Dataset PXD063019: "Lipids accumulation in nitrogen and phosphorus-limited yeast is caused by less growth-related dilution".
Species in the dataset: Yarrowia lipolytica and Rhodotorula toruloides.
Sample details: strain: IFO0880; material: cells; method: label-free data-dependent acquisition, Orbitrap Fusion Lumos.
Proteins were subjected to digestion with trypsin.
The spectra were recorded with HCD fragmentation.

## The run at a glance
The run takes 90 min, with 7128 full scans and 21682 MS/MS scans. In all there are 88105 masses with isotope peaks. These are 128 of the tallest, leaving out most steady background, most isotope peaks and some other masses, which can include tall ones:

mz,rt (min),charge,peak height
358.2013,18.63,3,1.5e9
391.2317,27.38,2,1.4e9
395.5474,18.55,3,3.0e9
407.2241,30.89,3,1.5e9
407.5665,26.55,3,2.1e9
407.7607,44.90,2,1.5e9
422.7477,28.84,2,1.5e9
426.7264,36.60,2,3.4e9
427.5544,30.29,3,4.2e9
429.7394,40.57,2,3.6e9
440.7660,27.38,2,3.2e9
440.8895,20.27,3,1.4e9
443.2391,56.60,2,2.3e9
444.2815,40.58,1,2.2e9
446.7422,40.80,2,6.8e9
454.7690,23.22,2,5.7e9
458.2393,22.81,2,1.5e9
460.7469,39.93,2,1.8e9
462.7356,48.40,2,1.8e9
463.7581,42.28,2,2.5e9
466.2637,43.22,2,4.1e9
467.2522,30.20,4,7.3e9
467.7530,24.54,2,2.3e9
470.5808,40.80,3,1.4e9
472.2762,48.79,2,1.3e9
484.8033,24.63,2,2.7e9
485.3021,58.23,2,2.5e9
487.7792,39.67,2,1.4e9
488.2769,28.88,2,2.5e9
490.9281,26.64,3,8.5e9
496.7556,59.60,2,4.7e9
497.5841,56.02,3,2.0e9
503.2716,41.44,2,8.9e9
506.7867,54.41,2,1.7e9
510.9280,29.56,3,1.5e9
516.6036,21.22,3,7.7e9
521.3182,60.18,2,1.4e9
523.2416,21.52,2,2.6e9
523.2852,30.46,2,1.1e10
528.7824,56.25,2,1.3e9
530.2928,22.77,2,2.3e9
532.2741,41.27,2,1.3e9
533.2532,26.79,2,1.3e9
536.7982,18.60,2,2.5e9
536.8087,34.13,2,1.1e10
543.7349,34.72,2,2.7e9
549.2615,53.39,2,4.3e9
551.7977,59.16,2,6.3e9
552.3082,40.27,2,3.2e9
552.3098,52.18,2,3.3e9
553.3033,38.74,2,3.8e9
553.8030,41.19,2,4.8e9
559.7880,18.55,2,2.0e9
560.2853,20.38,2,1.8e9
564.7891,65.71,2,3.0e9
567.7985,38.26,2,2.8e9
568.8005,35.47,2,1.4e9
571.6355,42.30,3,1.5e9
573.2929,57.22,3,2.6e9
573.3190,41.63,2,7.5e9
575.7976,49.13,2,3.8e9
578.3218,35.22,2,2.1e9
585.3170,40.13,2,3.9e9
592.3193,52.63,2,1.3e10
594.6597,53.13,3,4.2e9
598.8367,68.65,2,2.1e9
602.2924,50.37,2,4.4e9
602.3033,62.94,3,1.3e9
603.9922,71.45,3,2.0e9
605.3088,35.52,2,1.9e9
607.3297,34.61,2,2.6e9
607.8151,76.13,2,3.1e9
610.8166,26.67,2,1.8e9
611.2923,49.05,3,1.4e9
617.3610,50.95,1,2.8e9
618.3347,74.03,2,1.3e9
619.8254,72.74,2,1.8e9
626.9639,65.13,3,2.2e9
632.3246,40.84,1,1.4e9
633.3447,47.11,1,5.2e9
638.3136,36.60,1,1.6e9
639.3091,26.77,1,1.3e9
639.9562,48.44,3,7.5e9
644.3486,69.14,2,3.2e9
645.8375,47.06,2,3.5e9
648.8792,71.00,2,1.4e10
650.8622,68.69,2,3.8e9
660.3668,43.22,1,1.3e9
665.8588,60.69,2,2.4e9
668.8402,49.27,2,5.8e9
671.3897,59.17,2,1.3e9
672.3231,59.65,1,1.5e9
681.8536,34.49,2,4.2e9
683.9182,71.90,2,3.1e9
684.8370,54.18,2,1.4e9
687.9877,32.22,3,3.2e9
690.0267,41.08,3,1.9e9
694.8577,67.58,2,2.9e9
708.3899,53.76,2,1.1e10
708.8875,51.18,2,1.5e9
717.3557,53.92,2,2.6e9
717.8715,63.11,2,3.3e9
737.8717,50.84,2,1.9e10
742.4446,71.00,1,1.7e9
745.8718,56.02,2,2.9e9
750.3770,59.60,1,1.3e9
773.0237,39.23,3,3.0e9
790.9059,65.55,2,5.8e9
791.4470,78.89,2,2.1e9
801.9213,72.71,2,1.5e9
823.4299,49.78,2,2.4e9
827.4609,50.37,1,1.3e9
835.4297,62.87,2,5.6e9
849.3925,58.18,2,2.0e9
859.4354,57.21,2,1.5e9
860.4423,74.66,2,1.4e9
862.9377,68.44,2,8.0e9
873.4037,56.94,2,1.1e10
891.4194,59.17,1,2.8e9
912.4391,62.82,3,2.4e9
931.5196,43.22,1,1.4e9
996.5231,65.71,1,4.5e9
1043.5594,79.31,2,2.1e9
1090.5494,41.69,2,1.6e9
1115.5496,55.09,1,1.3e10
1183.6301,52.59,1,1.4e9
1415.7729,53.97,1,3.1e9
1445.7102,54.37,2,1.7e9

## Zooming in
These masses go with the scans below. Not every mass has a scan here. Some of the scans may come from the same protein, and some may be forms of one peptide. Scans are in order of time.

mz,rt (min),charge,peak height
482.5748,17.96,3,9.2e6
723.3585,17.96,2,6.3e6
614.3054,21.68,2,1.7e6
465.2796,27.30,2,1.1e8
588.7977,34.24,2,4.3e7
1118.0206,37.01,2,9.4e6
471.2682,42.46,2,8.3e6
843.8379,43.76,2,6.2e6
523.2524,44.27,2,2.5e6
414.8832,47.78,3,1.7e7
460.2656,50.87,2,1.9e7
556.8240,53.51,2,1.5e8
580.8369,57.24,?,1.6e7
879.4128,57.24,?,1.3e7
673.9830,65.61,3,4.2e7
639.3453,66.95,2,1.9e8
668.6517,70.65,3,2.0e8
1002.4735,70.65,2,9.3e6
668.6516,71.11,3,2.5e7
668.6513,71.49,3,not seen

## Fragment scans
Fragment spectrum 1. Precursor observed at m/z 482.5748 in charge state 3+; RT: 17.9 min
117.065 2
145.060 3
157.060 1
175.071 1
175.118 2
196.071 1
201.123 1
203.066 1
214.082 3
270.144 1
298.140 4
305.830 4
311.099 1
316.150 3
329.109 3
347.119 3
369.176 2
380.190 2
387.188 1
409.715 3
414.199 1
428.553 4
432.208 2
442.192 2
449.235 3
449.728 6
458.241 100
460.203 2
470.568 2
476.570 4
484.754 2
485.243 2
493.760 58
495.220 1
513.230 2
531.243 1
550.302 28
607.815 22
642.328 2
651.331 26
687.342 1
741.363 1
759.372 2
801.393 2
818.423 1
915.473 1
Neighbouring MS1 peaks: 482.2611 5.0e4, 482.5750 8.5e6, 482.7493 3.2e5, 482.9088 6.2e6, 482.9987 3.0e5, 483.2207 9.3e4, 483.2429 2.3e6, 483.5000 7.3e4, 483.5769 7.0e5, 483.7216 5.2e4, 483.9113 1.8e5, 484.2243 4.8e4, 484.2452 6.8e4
Fragment matches: 117.065: a2 | 145.060: b2 | 157.060: SS-H2O internal | 175.071: SS internal | 175.118: y1 | 203.066: SD internal | 214.082: b3-H2O | 298.140: SDL-H2O internal | 316.150: SDL internal | 329.109: b4-H2O | 347.119: b4 | 387.188: SDLA internal | 409.715: y9 2+ | 432.208: a5 | 442.192: b5-H2O | 449.235: y10-H2O 2+ | 449.728: y10-NH3 2+ | 458.241: y10 2+ | 460.203: b5 | 476.570: p-H2O 3+ | 484.754: y11-H2O 2+ | 485.243: y11-NH3 2+ | 493.760: y11 2+ | 513.230: b6-H2O | 531.243: b6 | 550.302: y12 2+ | 607.815: y13 2+ | 642.328: y14-H2O 2+ | 651.331: y14 2+ | 801.393: y9-NH3 | 818.423: y9 | 915.473: y10
Call: GSSDLAPGGSASAGRR (probable, 90%)

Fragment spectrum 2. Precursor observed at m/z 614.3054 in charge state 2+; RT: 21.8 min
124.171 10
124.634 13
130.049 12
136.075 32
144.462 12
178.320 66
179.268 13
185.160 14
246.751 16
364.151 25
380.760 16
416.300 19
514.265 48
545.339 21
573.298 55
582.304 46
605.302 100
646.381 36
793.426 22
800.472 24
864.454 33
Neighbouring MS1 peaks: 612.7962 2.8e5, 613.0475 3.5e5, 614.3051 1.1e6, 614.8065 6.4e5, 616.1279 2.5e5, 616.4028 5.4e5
Fragment matches: 136.075: Y immonium | 364.151: b3 | 416.300: y3 | 514.265: y8 2+ | 545.339: y4 | 582.304: p-CH4SO 2+ | 605.302: p-H2O 2+ | 646.381: y5 | 793.426: y6 | 864.454: y7
Call: EAYAM(ox)TELRK (confident, 99%)

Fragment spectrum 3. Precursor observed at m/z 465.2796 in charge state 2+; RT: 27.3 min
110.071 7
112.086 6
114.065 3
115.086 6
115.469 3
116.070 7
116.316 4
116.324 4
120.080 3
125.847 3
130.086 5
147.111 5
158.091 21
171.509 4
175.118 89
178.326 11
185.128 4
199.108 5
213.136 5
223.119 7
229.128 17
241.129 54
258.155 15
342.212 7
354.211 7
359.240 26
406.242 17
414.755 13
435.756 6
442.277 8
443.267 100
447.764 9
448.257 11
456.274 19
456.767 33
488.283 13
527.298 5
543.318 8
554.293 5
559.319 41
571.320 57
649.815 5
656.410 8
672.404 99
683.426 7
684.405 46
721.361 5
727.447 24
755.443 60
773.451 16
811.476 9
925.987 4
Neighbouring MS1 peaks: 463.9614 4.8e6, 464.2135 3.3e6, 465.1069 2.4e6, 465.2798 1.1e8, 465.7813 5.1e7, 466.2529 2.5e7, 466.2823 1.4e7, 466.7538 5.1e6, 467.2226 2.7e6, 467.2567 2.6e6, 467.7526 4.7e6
Fragment matches: 112.086: R-NH3 immonium | 158.091: y1-NH3 | 175.118: y1 | 185.128: LA internal | 229.128: y2-NH3 | 241.129: b2-NH3 | 258.155: b2 | 342.212: y3-NH3 | 354.211: b3-NH3 | 359.240: y3 | 406.242: y7-NH3 2+ | 414.755: y7 2+ | 442.277: b4 | 456.274: p-H2O 2+ | 456.767: p-NH3 2+ | 488.283: y4 | 554.293: b5-NH3 | 559.319: y5 | 571.320: b5 | 656.410: a6 | 672.404: y6 | 684.405: b6 | 727.447: a7 | 755.443: b7 | 811.476: y7-NH3
Call: TRLAELAR (confident, 99%)

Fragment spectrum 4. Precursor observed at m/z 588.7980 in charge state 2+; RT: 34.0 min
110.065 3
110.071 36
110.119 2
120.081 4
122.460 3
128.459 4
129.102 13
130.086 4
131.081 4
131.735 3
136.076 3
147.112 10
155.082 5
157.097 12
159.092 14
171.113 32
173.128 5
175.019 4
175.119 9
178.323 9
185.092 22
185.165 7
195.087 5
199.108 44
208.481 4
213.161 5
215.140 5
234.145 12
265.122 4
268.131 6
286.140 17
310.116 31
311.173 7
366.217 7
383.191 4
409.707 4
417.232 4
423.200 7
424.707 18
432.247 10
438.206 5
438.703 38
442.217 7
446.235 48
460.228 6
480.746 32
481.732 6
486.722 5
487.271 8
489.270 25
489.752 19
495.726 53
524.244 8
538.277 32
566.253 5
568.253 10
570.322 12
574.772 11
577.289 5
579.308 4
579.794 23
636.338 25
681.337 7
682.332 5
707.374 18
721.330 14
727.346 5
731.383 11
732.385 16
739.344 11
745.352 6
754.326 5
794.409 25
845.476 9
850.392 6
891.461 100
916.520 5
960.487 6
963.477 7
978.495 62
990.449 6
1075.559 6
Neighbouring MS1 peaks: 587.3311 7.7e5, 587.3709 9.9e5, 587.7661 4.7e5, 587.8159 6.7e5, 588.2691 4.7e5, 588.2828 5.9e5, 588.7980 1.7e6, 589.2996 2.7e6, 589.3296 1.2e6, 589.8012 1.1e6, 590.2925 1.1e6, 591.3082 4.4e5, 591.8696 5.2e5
Fragment matches: 120.081: F immonium | 129.102: y1-H2O | 130.086: y1-NH3 | 147.112: y1 | 155.082: GP internal | 157.097: PS-CO internal | 171.113: a2 | 185.092: PS internal | 199.108: b2 | 234.145: y2 | 268.131: b3-H2O | 286.140: b3 | 383.191: b4 | 432.247: y4 | 446.235: y9 2+ | 480.746: y10-H2O 2+ | 489.270: y5 | 489.752: y10 2+ | 538.277: y11 2+ | 579.794: p-H2O 2+ | 636.338: y6 | 707.374: y7 | 727.346: b8-H2O | 745.352: b8 | 794.409: y8 | 891.461: y9 | 960.487: y10-H2O | 978.495: y10 | 1075.559: y11
Call: TPSPSAFGPTSK (confident, 99%)

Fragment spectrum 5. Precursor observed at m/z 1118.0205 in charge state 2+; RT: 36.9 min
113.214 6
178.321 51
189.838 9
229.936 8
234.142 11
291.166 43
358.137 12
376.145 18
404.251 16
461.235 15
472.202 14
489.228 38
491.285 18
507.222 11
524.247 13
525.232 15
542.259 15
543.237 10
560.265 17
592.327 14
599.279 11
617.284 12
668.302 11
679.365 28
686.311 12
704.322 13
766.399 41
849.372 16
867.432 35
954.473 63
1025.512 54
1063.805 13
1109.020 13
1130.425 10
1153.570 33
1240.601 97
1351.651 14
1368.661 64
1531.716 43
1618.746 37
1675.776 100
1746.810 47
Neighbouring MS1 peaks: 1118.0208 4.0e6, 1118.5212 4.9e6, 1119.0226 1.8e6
Fragment matches: 234.142: y2 | 291.166: y3 | 358.137: b4-H2O | 376.145: b4 | 404.251: y4 | 461.235: a5 | 472.202: b5-NH3 | 489.228: b5 | 491.285: y5 | 507.222: YQSQ internal | 542.259: b6-H2O | 543.237: b6-NH3 | 560.265: b6 | 592.327: y6 | 599.279: b7-H2O | 617.284: b7 | 679.365: y7 | 686.311: b8-H2O | 704.322: b8 | 766.399: y8 | 849.372: b9-H2O | 867.432: y9 | 954.473: y10 | 1025.512: y11 | 1109.020: p-H2O 2+ | 1153.570: y12 | 1240.601: y13 | 1351.651: y14-NH3 | 1368.661: y14 | 1531.716: y15 | 1618.746: y16 | 1675.776: y17 | 1746.810: y18
Call: SSSNLAGSYQSQASTSSTSLGSK (confident, 99%)

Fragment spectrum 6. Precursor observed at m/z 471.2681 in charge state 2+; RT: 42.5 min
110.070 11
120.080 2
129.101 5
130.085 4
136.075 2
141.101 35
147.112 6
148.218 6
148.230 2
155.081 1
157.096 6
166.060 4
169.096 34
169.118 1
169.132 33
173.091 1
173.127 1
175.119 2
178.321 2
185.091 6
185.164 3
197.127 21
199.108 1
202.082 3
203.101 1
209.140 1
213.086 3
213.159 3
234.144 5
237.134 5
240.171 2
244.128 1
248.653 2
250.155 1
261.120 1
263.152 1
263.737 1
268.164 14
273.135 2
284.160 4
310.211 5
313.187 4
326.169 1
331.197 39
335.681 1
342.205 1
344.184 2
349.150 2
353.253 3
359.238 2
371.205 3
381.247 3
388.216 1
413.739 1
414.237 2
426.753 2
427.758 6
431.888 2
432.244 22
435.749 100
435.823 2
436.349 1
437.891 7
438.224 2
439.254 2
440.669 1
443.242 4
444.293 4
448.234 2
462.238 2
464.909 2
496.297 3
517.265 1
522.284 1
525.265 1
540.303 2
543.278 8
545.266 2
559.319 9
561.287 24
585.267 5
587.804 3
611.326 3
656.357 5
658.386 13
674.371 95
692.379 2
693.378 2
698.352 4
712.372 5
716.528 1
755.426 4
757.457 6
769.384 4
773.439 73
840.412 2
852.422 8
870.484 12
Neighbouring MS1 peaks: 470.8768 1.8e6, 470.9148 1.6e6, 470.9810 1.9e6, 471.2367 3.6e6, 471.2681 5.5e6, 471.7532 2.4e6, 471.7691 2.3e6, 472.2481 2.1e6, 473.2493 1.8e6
Fragment matches: none made
Call: unidentified

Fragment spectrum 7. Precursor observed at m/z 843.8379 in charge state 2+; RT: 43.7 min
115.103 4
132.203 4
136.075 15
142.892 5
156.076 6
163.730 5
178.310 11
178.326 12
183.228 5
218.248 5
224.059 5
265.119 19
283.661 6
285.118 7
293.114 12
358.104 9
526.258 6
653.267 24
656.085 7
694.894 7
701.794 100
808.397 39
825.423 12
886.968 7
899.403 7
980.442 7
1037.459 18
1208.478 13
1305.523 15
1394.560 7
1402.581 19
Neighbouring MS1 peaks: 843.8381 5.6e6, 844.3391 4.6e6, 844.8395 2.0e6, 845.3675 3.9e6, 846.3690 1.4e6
Fragment matches: 136.075: Y immonium | 156.076: y1 | 265.119: a2 | 285.118: y2 | 293.114: b2 | 526.258: y5 | 808.397: y8 | 980.442: y10 | 1037.459: y11 | 1394.560: y13 | 1402.581: b13
Call: YEC(nem)EGGDPANAGLEH (confident, 99%)

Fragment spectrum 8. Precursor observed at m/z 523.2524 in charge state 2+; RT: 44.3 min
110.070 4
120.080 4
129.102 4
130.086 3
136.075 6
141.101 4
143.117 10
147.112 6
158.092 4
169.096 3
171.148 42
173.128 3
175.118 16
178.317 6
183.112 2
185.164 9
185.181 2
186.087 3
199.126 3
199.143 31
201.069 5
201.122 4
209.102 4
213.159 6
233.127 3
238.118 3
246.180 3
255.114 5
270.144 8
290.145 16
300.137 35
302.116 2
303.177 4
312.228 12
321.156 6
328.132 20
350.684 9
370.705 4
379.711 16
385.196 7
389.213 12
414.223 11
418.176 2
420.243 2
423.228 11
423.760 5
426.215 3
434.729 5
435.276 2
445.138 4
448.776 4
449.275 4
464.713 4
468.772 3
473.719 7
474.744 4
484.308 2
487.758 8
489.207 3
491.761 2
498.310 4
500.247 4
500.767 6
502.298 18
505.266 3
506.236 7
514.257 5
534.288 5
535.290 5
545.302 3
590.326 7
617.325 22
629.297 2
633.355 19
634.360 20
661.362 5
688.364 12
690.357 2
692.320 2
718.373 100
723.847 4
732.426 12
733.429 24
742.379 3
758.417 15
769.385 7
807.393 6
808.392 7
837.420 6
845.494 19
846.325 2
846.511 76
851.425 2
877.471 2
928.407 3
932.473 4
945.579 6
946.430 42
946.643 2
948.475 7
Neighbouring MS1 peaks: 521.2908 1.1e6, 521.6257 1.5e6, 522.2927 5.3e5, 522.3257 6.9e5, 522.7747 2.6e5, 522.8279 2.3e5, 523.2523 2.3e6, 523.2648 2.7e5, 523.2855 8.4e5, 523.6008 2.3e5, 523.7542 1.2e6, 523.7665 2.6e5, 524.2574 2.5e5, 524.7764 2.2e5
Fragment matches: 158.092: y1-NH3 | 175.118: y1 | 290.145: y2 | 300.137: a2 | 328.132: b2 | 350.684: y6-H2O 2+ | 389.213: y3 | 445.138: C(nem)TD internal | 464.713: y7-H2O 2+ | 473.719: y7 2+ | 502.298: y4 | 617.325: y5 | 718.373: y6 | 946.430: y7
Call: VC(nem)TDLVN(deam)R (confident, 99%)

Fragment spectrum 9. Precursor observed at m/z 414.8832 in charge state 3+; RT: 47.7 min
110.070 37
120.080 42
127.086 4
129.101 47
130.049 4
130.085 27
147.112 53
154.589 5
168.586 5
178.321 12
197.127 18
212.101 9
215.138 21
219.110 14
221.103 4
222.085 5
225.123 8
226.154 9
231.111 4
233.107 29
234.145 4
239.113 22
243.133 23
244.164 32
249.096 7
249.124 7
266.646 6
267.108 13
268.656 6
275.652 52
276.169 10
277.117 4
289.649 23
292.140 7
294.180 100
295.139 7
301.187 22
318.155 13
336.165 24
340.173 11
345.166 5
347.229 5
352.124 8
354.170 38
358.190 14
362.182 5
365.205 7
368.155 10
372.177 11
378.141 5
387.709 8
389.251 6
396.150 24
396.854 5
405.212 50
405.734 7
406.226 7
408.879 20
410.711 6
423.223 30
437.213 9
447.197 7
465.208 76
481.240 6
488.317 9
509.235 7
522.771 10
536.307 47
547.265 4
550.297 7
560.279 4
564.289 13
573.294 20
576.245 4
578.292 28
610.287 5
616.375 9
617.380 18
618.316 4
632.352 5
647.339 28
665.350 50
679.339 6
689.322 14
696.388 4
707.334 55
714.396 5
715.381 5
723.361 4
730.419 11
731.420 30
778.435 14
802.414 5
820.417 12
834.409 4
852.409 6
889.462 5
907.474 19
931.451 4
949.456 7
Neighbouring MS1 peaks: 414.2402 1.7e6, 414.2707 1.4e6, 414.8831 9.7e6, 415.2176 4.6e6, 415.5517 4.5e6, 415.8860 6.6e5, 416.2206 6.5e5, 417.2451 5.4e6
Fragment matches: 110.070: H immonium | 120.080: F immonium | 129.101: y1-H2O | 130.085: y1-NH3 | 147.112: y1 | 168.586: b3 2+ | 215.138: EL-CO internal | 221.103: TH-H2O internal | 225.123: EL-H2O internal | 233.107: b4 2+ | 239.113: TH internal | 243.133: EL internal | 249.096: HE-H2O internal | 249.124: EF-CO internal | 267.108: HE internal | 268.656: y4 2+ | 276.169: y2-H2O | 277.117: EF internal | 289.649: b5 2+ | 294.180: y2 | 318.155: b3-H2O | 336.165: b3 | 345.166: b6-H2O 2+ | 354.170: b6 2+ | 368.155: THE internal | 372.177: ELE internal | 405.212: y3-H2O | 408.879: p-H2O 3+ | 410.711: b7 2+ | 423.223: y3 | 437.213: a4 | 447.197: b4-H2O | 465.208: b4 | 481.240: THEL internal | 509.235: HELE internal | 522.771: y8 2+ | 536.307: y4 | 550.297: a5 | 560.279: b5-H2O | 564.289: y9-H2O 2+ | 573.294: y9 2+ | 578.292: b5 | 647.339: y5-H2O | 665.350: y5 | 679.339: a6 | 689.322: b6-H2O | 707.334: b6 | 778.435: y6 | 802.414: b7-H2O | 820.417: b7 | 889.462: y7-H2O | 907.474: y7 | 931.451: b8-H2O | 949.456: b8
Call: PTHELEIEFK (confident, 99%)

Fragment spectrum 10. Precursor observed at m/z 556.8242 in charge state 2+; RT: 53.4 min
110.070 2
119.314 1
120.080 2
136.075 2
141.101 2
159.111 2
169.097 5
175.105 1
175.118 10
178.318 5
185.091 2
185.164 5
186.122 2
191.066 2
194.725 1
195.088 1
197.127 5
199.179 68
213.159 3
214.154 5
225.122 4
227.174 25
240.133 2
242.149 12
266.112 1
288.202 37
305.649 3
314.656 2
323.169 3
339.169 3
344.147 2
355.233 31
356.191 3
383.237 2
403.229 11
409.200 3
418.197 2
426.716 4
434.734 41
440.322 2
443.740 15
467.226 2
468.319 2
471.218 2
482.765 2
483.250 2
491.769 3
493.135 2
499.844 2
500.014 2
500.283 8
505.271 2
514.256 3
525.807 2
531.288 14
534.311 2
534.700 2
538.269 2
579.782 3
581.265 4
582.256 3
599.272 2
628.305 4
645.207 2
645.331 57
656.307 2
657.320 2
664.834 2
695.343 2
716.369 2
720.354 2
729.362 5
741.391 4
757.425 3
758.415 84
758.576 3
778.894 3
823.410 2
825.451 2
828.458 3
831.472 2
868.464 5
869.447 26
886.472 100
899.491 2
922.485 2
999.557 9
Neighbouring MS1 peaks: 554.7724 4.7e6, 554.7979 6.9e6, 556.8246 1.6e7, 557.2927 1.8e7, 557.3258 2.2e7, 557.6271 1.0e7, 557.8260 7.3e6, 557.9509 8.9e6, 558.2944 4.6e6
Fragment matches: 175.118: y1 | 199.179: a2 | 214.154: LQ-CO internal | 227.174: b2 | 242.149: LQ internal | 288.202: y2 | 314.656: y5-NH3 2+ | 323.169: y5 2+ | 355.233: b3 | 356.191: QLN internal | 403.229: y3 | 434.734: y7-H2O 2+ | 440.322: a4 | 443.740: y7 2+ | 468.319: b4 | 471.218: LNQD internal | 491.769: y8-NH3 2+ | 500.283: y8 2+ | 514.256: y4-NH3 | 531.288: y4 | 628.305: y5-NH3 | 645.331: y5 | 741.391: y6-NH3 | 758.415: y6 | 825.451: b7 | 868.464: y7-H2O | 869.447: y7-NH3 | 886.472: y7 | 999.557: y8
Call: LLQLNQDLR (confident, 99%)

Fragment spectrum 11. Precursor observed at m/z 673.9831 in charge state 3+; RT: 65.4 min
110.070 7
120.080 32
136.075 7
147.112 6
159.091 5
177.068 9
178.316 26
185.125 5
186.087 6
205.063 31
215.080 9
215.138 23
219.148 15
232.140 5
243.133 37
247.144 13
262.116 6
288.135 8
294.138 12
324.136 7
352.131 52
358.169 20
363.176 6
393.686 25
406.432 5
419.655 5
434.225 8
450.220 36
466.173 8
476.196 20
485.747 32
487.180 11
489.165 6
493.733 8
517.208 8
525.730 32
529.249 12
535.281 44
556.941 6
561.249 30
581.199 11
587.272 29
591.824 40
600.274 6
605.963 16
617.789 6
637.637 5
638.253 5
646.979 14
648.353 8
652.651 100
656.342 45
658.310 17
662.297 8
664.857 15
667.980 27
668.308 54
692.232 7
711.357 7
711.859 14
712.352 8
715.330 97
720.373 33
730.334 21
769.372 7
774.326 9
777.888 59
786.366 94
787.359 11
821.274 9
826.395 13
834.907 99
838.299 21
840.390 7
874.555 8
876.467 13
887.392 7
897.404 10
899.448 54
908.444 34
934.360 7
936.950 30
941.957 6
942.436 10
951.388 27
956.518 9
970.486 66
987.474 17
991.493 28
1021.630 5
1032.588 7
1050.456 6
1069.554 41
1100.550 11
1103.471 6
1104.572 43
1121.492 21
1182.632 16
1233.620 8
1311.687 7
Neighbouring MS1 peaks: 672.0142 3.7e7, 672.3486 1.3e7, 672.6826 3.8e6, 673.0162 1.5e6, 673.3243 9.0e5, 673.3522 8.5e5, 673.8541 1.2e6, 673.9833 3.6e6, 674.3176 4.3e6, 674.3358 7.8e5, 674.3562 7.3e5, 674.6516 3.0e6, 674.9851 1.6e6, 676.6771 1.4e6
Fragment matches: 110.070: H immonium | 120.080: F immonium | 177.068: a2 | 205.063: b2 | 215.138: EI-CO internal | 232.140: y2 | 243.133: EI internal | 262.116: FN internal | 288.135: b3-CH4SO | 294.138: y5 2+ | 324.136: a3 | 352.131: b3 | 358.169: y7 2+ | 363.176: y3 | 393.686: y8 2+ | 466.173: b4 | 485.747: y10 2+ | 487.180: NDQE internal | 535.281: y11 2+ | 556.941: y16 3+ | 581.199: b5 | 587.272: y5 | 591.824: y12 2+ | 605.963: y17 3+ | 652.651: p-CH4SO 3+ | 656.342: y13 2+ | 658.310: y6 | 667.980: p-H2O 3+ | 668.308: p-NH3 3+ | 692.232: b6-NH3 | 711.859: y14-NH3 2+ | 715.330: y7 | 720.373: y14 2+ | 769.372: y15-NH3 2+ | 777.888: y15 2+ | 786.366: y8 | 821.274: b7-NH3 | 826.395: y16-NH3 2+ | 834.907: y16 2+ | 838.299: b7 | 887.392: b8-CH4SO | 899.448: y9 | 908.444: y17 2+ | 934.360: b8-NH3 | 936.950: y18 2+ | 951.388: b8 | 970.486: y10 | 1050.456: b9 | 1069.554: y11 | 1103.471: b10-H2O | 1121.492: b10 | 1182.632: y12 | 1311.687: y13
Call: M(ox)GFNDQEIVALAGAHSMGR (confident, 99%)

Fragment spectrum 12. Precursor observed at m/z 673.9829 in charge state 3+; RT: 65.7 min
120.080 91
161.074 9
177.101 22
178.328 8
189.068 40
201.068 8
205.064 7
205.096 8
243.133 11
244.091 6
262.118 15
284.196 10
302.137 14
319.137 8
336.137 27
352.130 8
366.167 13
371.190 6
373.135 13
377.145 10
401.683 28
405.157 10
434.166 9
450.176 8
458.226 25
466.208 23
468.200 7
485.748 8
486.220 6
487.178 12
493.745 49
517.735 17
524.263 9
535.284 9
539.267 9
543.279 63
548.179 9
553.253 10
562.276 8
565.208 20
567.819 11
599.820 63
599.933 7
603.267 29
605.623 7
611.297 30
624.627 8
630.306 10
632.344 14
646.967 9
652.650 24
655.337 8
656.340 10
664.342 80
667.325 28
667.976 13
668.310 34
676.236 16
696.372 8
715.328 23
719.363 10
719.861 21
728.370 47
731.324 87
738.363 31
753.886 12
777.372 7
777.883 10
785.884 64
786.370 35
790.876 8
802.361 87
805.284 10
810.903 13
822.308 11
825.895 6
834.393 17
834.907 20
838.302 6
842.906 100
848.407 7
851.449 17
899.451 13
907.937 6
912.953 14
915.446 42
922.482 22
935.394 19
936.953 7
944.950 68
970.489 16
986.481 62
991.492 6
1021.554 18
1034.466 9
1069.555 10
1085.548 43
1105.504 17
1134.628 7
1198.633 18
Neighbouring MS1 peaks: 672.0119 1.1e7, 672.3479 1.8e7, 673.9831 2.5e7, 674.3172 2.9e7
Fragment matches: 120.080: F immonium | 161.074: a2 | 177.101: GF-CO internal | 189.068: b2 | 205.064: M(ox)G internal | 205.096: GF internal | 243.133: EI internal | 244.091: DQ internal | 262.118: FN internal | 284.196: IVA internal | 302.137: y5 2+ | 319.137: GFN internal | 336.137: b3 | 366.167: y7 2+ | 371.190: QEI internal | 373.135: DQE internal | 377.145: FND internal | 401.683: y8 2+ | 434.166: GFND internal | 450.176: b4 | 458.226: y9 2+ | 466.208: y4 | 486.220: DQEI internal | 487.178: NDQE internal | 493.745: y10 2+ | 539.267: y5-CH4SO | 543.279: y11 2+ | 548.179: b5-NH3 | 562.276: y16 3+ | 565.208: b5 | 567.819: y12-CH4SO 2+ | 599.820: y12 2+ | 603.267: y5 | 611.297: y17 3+ | 630.306: y18 3+ | 632.344: y13-CH4SO 2+ | 652.650: p-CH4SO 3+ | 655.337: y13-H2O 2+ | 664.342: y13 2+ | 667.325: y7-CH4SO | 667.976: p-H2O 3+ | 668.310: p-NH3 3+ | 676.236: b6-NH3 | 696.372: y14-CH4SO 2+ | 719.363: y14-H2O 2+ | 719.861: y14-NH3 2+ | 728.370: y14 2+ | 731.324: y7 | 738.363: y8-CH4SO | 753.886: y15-CH4SO 2+ | 777.372: y15-NH3 2+ | 785.884: y15 2+ | 802.361: y8 | 805.284: b7-NH3 | 810.903: y16-CH4SO 2+ | 822.308: b7 | 834.393: y16-NH3 2+ | 842.906: y16 2+ | 851.449: y9-CH4SO | 912.953: y18-CH4SO 2+ | 915.446: y9 | 922.482: y10-CH4SO | 935.394: b8 | 944.950: y18 2+ | 986.481: y10 | 1021.554: y11-CH4SO | 1034.466: b9 | 1085.548: y11 | 1105.504: b10 | 1198.633: y12
Call: MGFNDQEIVALAGAHSM(ox)GR (confident, 99%)

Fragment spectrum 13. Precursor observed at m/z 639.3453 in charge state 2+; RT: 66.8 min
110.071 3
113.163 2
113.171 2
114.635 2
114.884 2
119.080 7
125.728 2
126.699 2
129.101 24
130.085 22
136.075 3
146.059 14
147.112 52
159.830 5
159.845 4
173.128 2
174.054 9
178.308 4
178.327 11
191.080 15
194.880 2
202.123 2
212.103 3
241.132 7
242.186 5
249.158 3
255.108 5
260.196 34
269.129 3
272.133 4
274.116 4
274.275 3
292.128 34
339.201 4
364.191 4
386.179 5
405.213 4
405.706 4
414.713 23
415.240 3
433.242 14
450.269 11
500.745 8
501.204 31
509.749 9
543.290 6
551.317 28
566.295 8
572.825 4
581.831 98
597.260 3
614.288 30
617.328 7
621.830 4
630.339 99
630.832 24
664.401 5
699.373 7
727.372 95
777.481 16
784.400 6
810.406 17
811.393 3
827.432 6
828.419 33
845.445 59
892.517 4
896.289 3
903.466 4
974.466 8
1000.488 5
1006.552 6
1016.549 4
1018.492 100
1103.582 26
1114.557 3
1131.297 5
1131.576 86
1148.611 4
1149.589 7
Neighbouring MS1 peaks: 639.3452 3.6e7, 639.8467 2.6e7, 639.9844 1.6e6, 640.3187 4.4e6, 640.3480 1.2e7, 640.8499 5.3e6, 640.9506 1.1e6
Fragment matches: 129.101: y1-H2O | 130.085: y1-NH3 | 147.112: y1 | 242.186: y2-H2O | 255.108: b2-NH3 | 260.196: y2 | 272.133: b2 | 274.116: TW(kyn)-H2O internal | 292.128: TW(kyn) internal | 364.191: b6 2+ | 386.179: b3 | 405.213: ITW(kyn) internal | 405.706: b7-H2O 2+ | 414.713: b7 2+ | 433.242: y3-NH3 | 450.269: y3 | 500.745: b8-H2O 2+ | 501.204: b4 | 509.749: b8 2+ | 551.317: y4 | 566.295: b9 2+ | 572.825: y9-H2O 2+ | 581.831: y9 2+ | 597.260: b5-NH3 | 614.288: b5 | 630.339: p-H2O 2+ | 630.832: p-NH3 2+ | 664.401: y5 | 699.373: a6 | 727.372: b6 | 777.481: y6 | 810.406: b7-H2O | 811.393: b7-NH3 | 828.419: b7 | 892.517: y7 | 1000.488: b8-H2O | 1006.552: y8 | 1018.492: b8 | 1103.582: a9 | 1114.557: b9-NH3 | 1131.576: b9
Call: DRNDLITW(kyn)LK (probable, 90%)

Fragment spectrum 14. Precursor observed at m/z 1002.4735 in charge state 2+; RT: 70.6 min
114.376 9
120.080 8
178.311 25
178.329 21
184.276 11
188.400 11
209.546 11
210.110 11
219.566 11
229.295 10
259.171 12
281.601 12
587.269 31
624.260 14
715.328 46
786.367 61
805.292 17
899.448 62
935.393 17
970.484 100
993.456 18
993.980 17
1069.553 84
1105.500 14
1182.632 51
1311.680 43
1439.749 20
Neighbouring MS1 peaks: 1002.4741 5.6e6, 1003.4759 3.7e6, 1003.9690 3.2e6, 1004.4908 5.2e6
Against scan 12, the neutral mass is about 15.99 Da lighter. The peaks in common include scan 12's b8 and b10. Moved by the same mass: that scan's y5 to 587.269, y7 to 715.328, y8 to 786.367, y9 to 899.448, y10 to 970.484.
Fragment matches: 120.080: F immonium | 587.269: y5 | 715.328: y7 | 786.367: y8 | 899.448: y9 | 935.393: b8 | 970.484: y10 | 993.456: p-H2O 2+ | 1069.553: y11 | 1105.500: b10 | 1182.632: y12 | 1311.680: y13 | 1439.749: y14
Call: MGFNDQEIVALAGAHSMGR (confident, 99%)

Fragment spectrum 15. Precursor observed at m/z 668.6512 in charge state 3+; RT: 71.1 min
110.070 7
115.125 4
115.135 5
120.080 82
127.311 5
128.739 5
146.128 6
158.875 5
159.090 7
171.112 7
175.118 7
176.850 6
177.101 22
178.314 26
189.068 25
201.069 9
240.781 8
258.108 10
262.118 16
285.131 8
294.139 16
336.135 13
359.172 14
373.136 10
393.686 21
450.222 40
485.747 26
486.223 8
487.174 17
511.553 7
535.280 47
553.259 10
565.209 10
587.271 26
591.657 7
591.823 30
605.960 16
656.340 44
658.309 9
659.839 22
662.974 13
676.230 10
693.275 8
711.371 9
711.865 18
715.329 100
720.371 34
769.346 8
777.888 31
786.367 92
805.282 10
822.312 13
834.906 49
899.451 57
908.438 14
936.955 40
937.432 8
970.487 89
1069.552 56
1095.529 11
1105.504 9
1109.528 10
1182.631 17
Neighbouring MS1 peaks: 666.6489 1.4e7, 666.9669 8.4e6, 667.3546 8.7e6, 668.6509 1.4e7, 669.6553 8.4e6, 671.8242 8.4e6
Same neutral mass as scan 14, in a different charge state and at about the same time. Shared peaks include that scan's b10, y5, y7, y8, y9, y10, y11 and y12.
Fragment matches: 110.070: H immonium | 120.080: F immonium | 171.112: VA internal | 175.118: y1 | 189.068: b2 | 258.108: QE internal | 262.118: FN internal | 285.131: y5-H2O 2+ | 294.139: y5 2+ | 336.135: b3 | 373.136: DQE internal | 393.686: y8 2+ | 450.222: y9 2+ | 485.747: y10 2+ | 487.174: NDQE internal | 535.280: y11 2+ | 565.209: b5 | 587.271: y5 | 591.823: y12 2+ | 605.960: y17 3+ | 656.340: y13 2+ | 658.309: y6 | 662.974: p-NH3 3+ | 676.230: b6-NH3 | 693.275: b6 | 711.371: y14-H2O 2+ | 711.865: y14-NH3 2+ | 715.329: y7 | 720.371: y14 2+ | 769.346: y8-NH3 | 777.888: y15 2+ | 786.367: y8 | 805.282: b7-NH3 | 822.312: b7 | 834.906: y16 2+ | 899.451: y9 | 908.438: y17 2+ | 936.955: y18 2+ | 970.487: y10 | 1069.552: y11 | 1105.504: b10 | 1182.631: y12
Call: MGFNDQEIVALAGAHSMGR (confident, 99%)

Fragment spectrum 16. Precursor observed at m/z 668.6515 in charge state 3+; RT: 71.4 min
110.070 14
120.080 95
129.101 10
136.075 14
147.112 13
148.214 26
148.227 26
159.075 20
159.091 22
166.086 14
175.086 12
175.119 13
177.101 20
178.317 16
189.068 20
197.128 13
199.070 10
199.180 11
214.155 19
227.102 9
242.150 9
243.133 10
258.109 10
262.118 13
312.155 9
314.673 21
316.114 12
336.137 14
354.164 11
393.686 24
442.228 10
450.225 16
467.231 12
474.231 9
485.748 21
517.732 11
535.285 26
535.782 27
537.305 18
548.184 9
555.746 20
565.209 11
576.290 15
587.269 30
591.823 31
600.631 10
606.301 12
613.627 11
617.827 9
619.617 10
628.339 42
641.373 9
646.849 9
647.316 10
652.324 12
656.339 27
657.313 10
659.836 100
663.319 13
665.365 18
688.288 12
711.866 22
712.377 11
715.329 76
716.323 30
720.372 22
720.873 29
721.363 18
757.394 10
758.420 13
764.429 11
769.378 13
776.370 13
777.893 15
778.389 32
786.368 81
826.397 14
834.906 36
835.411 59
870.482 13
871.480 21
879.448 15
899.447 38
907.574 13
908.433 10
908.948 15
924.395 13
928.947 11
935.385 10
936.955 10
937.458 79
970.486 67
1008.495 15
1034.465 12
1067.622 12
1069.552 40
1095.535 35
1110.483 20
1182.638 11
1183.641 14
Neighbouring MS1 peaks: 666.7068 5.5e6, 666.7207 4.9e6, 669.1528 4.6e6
Same neutral mass as scan 14, in a different charge state. Recurring here: scan 14's b8, y5, y7, y8, y9, y10, y11 and y12.
Fragment matches: 110.070: H immonium | 120.080: F immonium | 175.119: y1 | 189.068: b2 | 242.150: LAG internal | 336.137: b3 | 393.686: y8 2+ | 450.225: y9 2+ | 485.748: y10 2+ | 535.285: y11 2+ | 535.782: y11 2+ isotope | 548.184: b5-NH3 | 565.209: b5 | 587.269: y5 | 591.823: y12 2+ | 656.339: y13 2+ | 711.866: y14-NH3 2+ | 715.329: y7 | 720.372: y14 2+ | 720.873: y14 2+ isotope | 769.378: y15-NH3 2+ | 777.893: y15 2+ | 786.368: y8 | 826.397: y16-NH3 2+ | 834.906: y16 2+ | 835.411: y16 2+ isotope | 899.447: y9 | 908.433: y17 2+ | 935.385: b8 | 936.955: y18 2+ | 970.486: y10 | 1034.465: b9 | 1069.552: y11 | 1182.638: y12 | 1183.641: y12 isotope
Call: MGFNDQEIVALAGAHSMGR (confident, 99%)

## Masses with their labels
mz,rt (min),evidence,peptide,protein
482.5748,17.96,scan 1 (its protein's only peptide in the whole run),GSSDLAPGGSASAGRR,Enzyme activator (A0A0K3CIA8) (rests on one peptide)
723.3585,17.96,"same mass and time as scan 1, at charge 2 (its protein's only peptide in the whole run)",GSSDLAPGGSASAGRR,Enzyme activator (A0A0K3CIA8) (rests on one peptide)
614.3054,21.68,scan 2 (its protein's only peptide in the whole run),EAYAM(ox)TELRK,Nop domain-containing protein (A0A2S9ZZW9) (rests on one peptide)
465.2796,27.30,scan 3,TRLAELAR,Sperm nuclear basic protein PL-I isoform PLIb (A0A0K3CCE6)
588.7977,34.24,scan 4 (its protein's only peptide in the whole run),TPSPSAFGPTSK,RHTO0S14e04346g1_1 (A0A061BC31) (rests on one peptide)
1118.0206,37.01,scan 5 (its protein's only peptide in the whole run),SSSNLAGSYQSQASTSSTSLGSK,BY PROTMAP: gi|472582215|gb|EMS19911.1| GTPase activating protein [Rhodosporidium toruloides NP11] gi|647399682|emb|CDR44592.1| RHTO0S09e06722g1_1 [Rhodosporidium toruloides] (A0A0K3CR83) (rests on one peptide)
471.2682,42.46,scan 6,no label,-
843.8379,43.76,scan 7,YEC(nem)EGGDPANAGLEH,Peroxidase (A0A0K3CLV3)
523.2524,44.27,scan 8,VC(nem)TDLVN(deam)R,40S ribosomal protein s20 (A0A061B3U3)
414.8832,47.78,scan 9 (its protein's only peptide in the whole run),PTHELEIEFK,mRNA-capping enzyme subunit beta (A0A0K3CMJ2) (rests on one peptide)
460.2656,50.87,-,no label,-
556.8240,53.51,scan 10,LLQLNQDLR,Sperm nuclear basic protein PL-I isoform PLIb (A0A0K3CCE6)
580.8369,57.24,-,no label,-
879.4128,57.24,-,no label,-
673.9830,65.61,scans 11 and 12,M(ox)GFNDQEIVALAGAHSMGR,Peroxidase (A0A0K3CLV3)
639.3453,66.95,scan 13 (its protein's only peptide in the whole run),DRNDLITW(kyn)LK,Cytochrome c-like domain-containing protein (A0A061AQ74) (rests on one peptide)
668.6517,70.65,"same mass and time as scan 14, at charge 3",MGFNDQEIVALAGAHSMGR,Peroxidase (A0A0K3CLV3)
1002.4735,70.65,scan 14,MGFNDQEIVALAGAHSMGR,Peroxidase (A0A0K3CLV3)
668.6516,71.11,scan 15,MGFNDQEIVALAGAHSMGR,Peroxidase (A0A0K3CLV3)
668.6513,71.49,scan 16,MGFNDQEIVALAGAHSMGR,Peroxidase (A0A0K3CLV3)

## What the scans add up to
- Scans 3 and 10: 2 peptides of Sperm nuclear basic protein PL-I isoform PLIb (FGENESH: predicted gene_1.677, A0A0K3CCE6). These scans cover residues 70-78 and 118-125 of its 239 residues.
- Scans 7, 11, 12, 14, 15 and 16: 2 peptides of Peroxidase (FGENESH: predicted gene_14.50, A0A0K3CLV3). These scans cover residues 71-85 and 160-178 of its 1467 residues.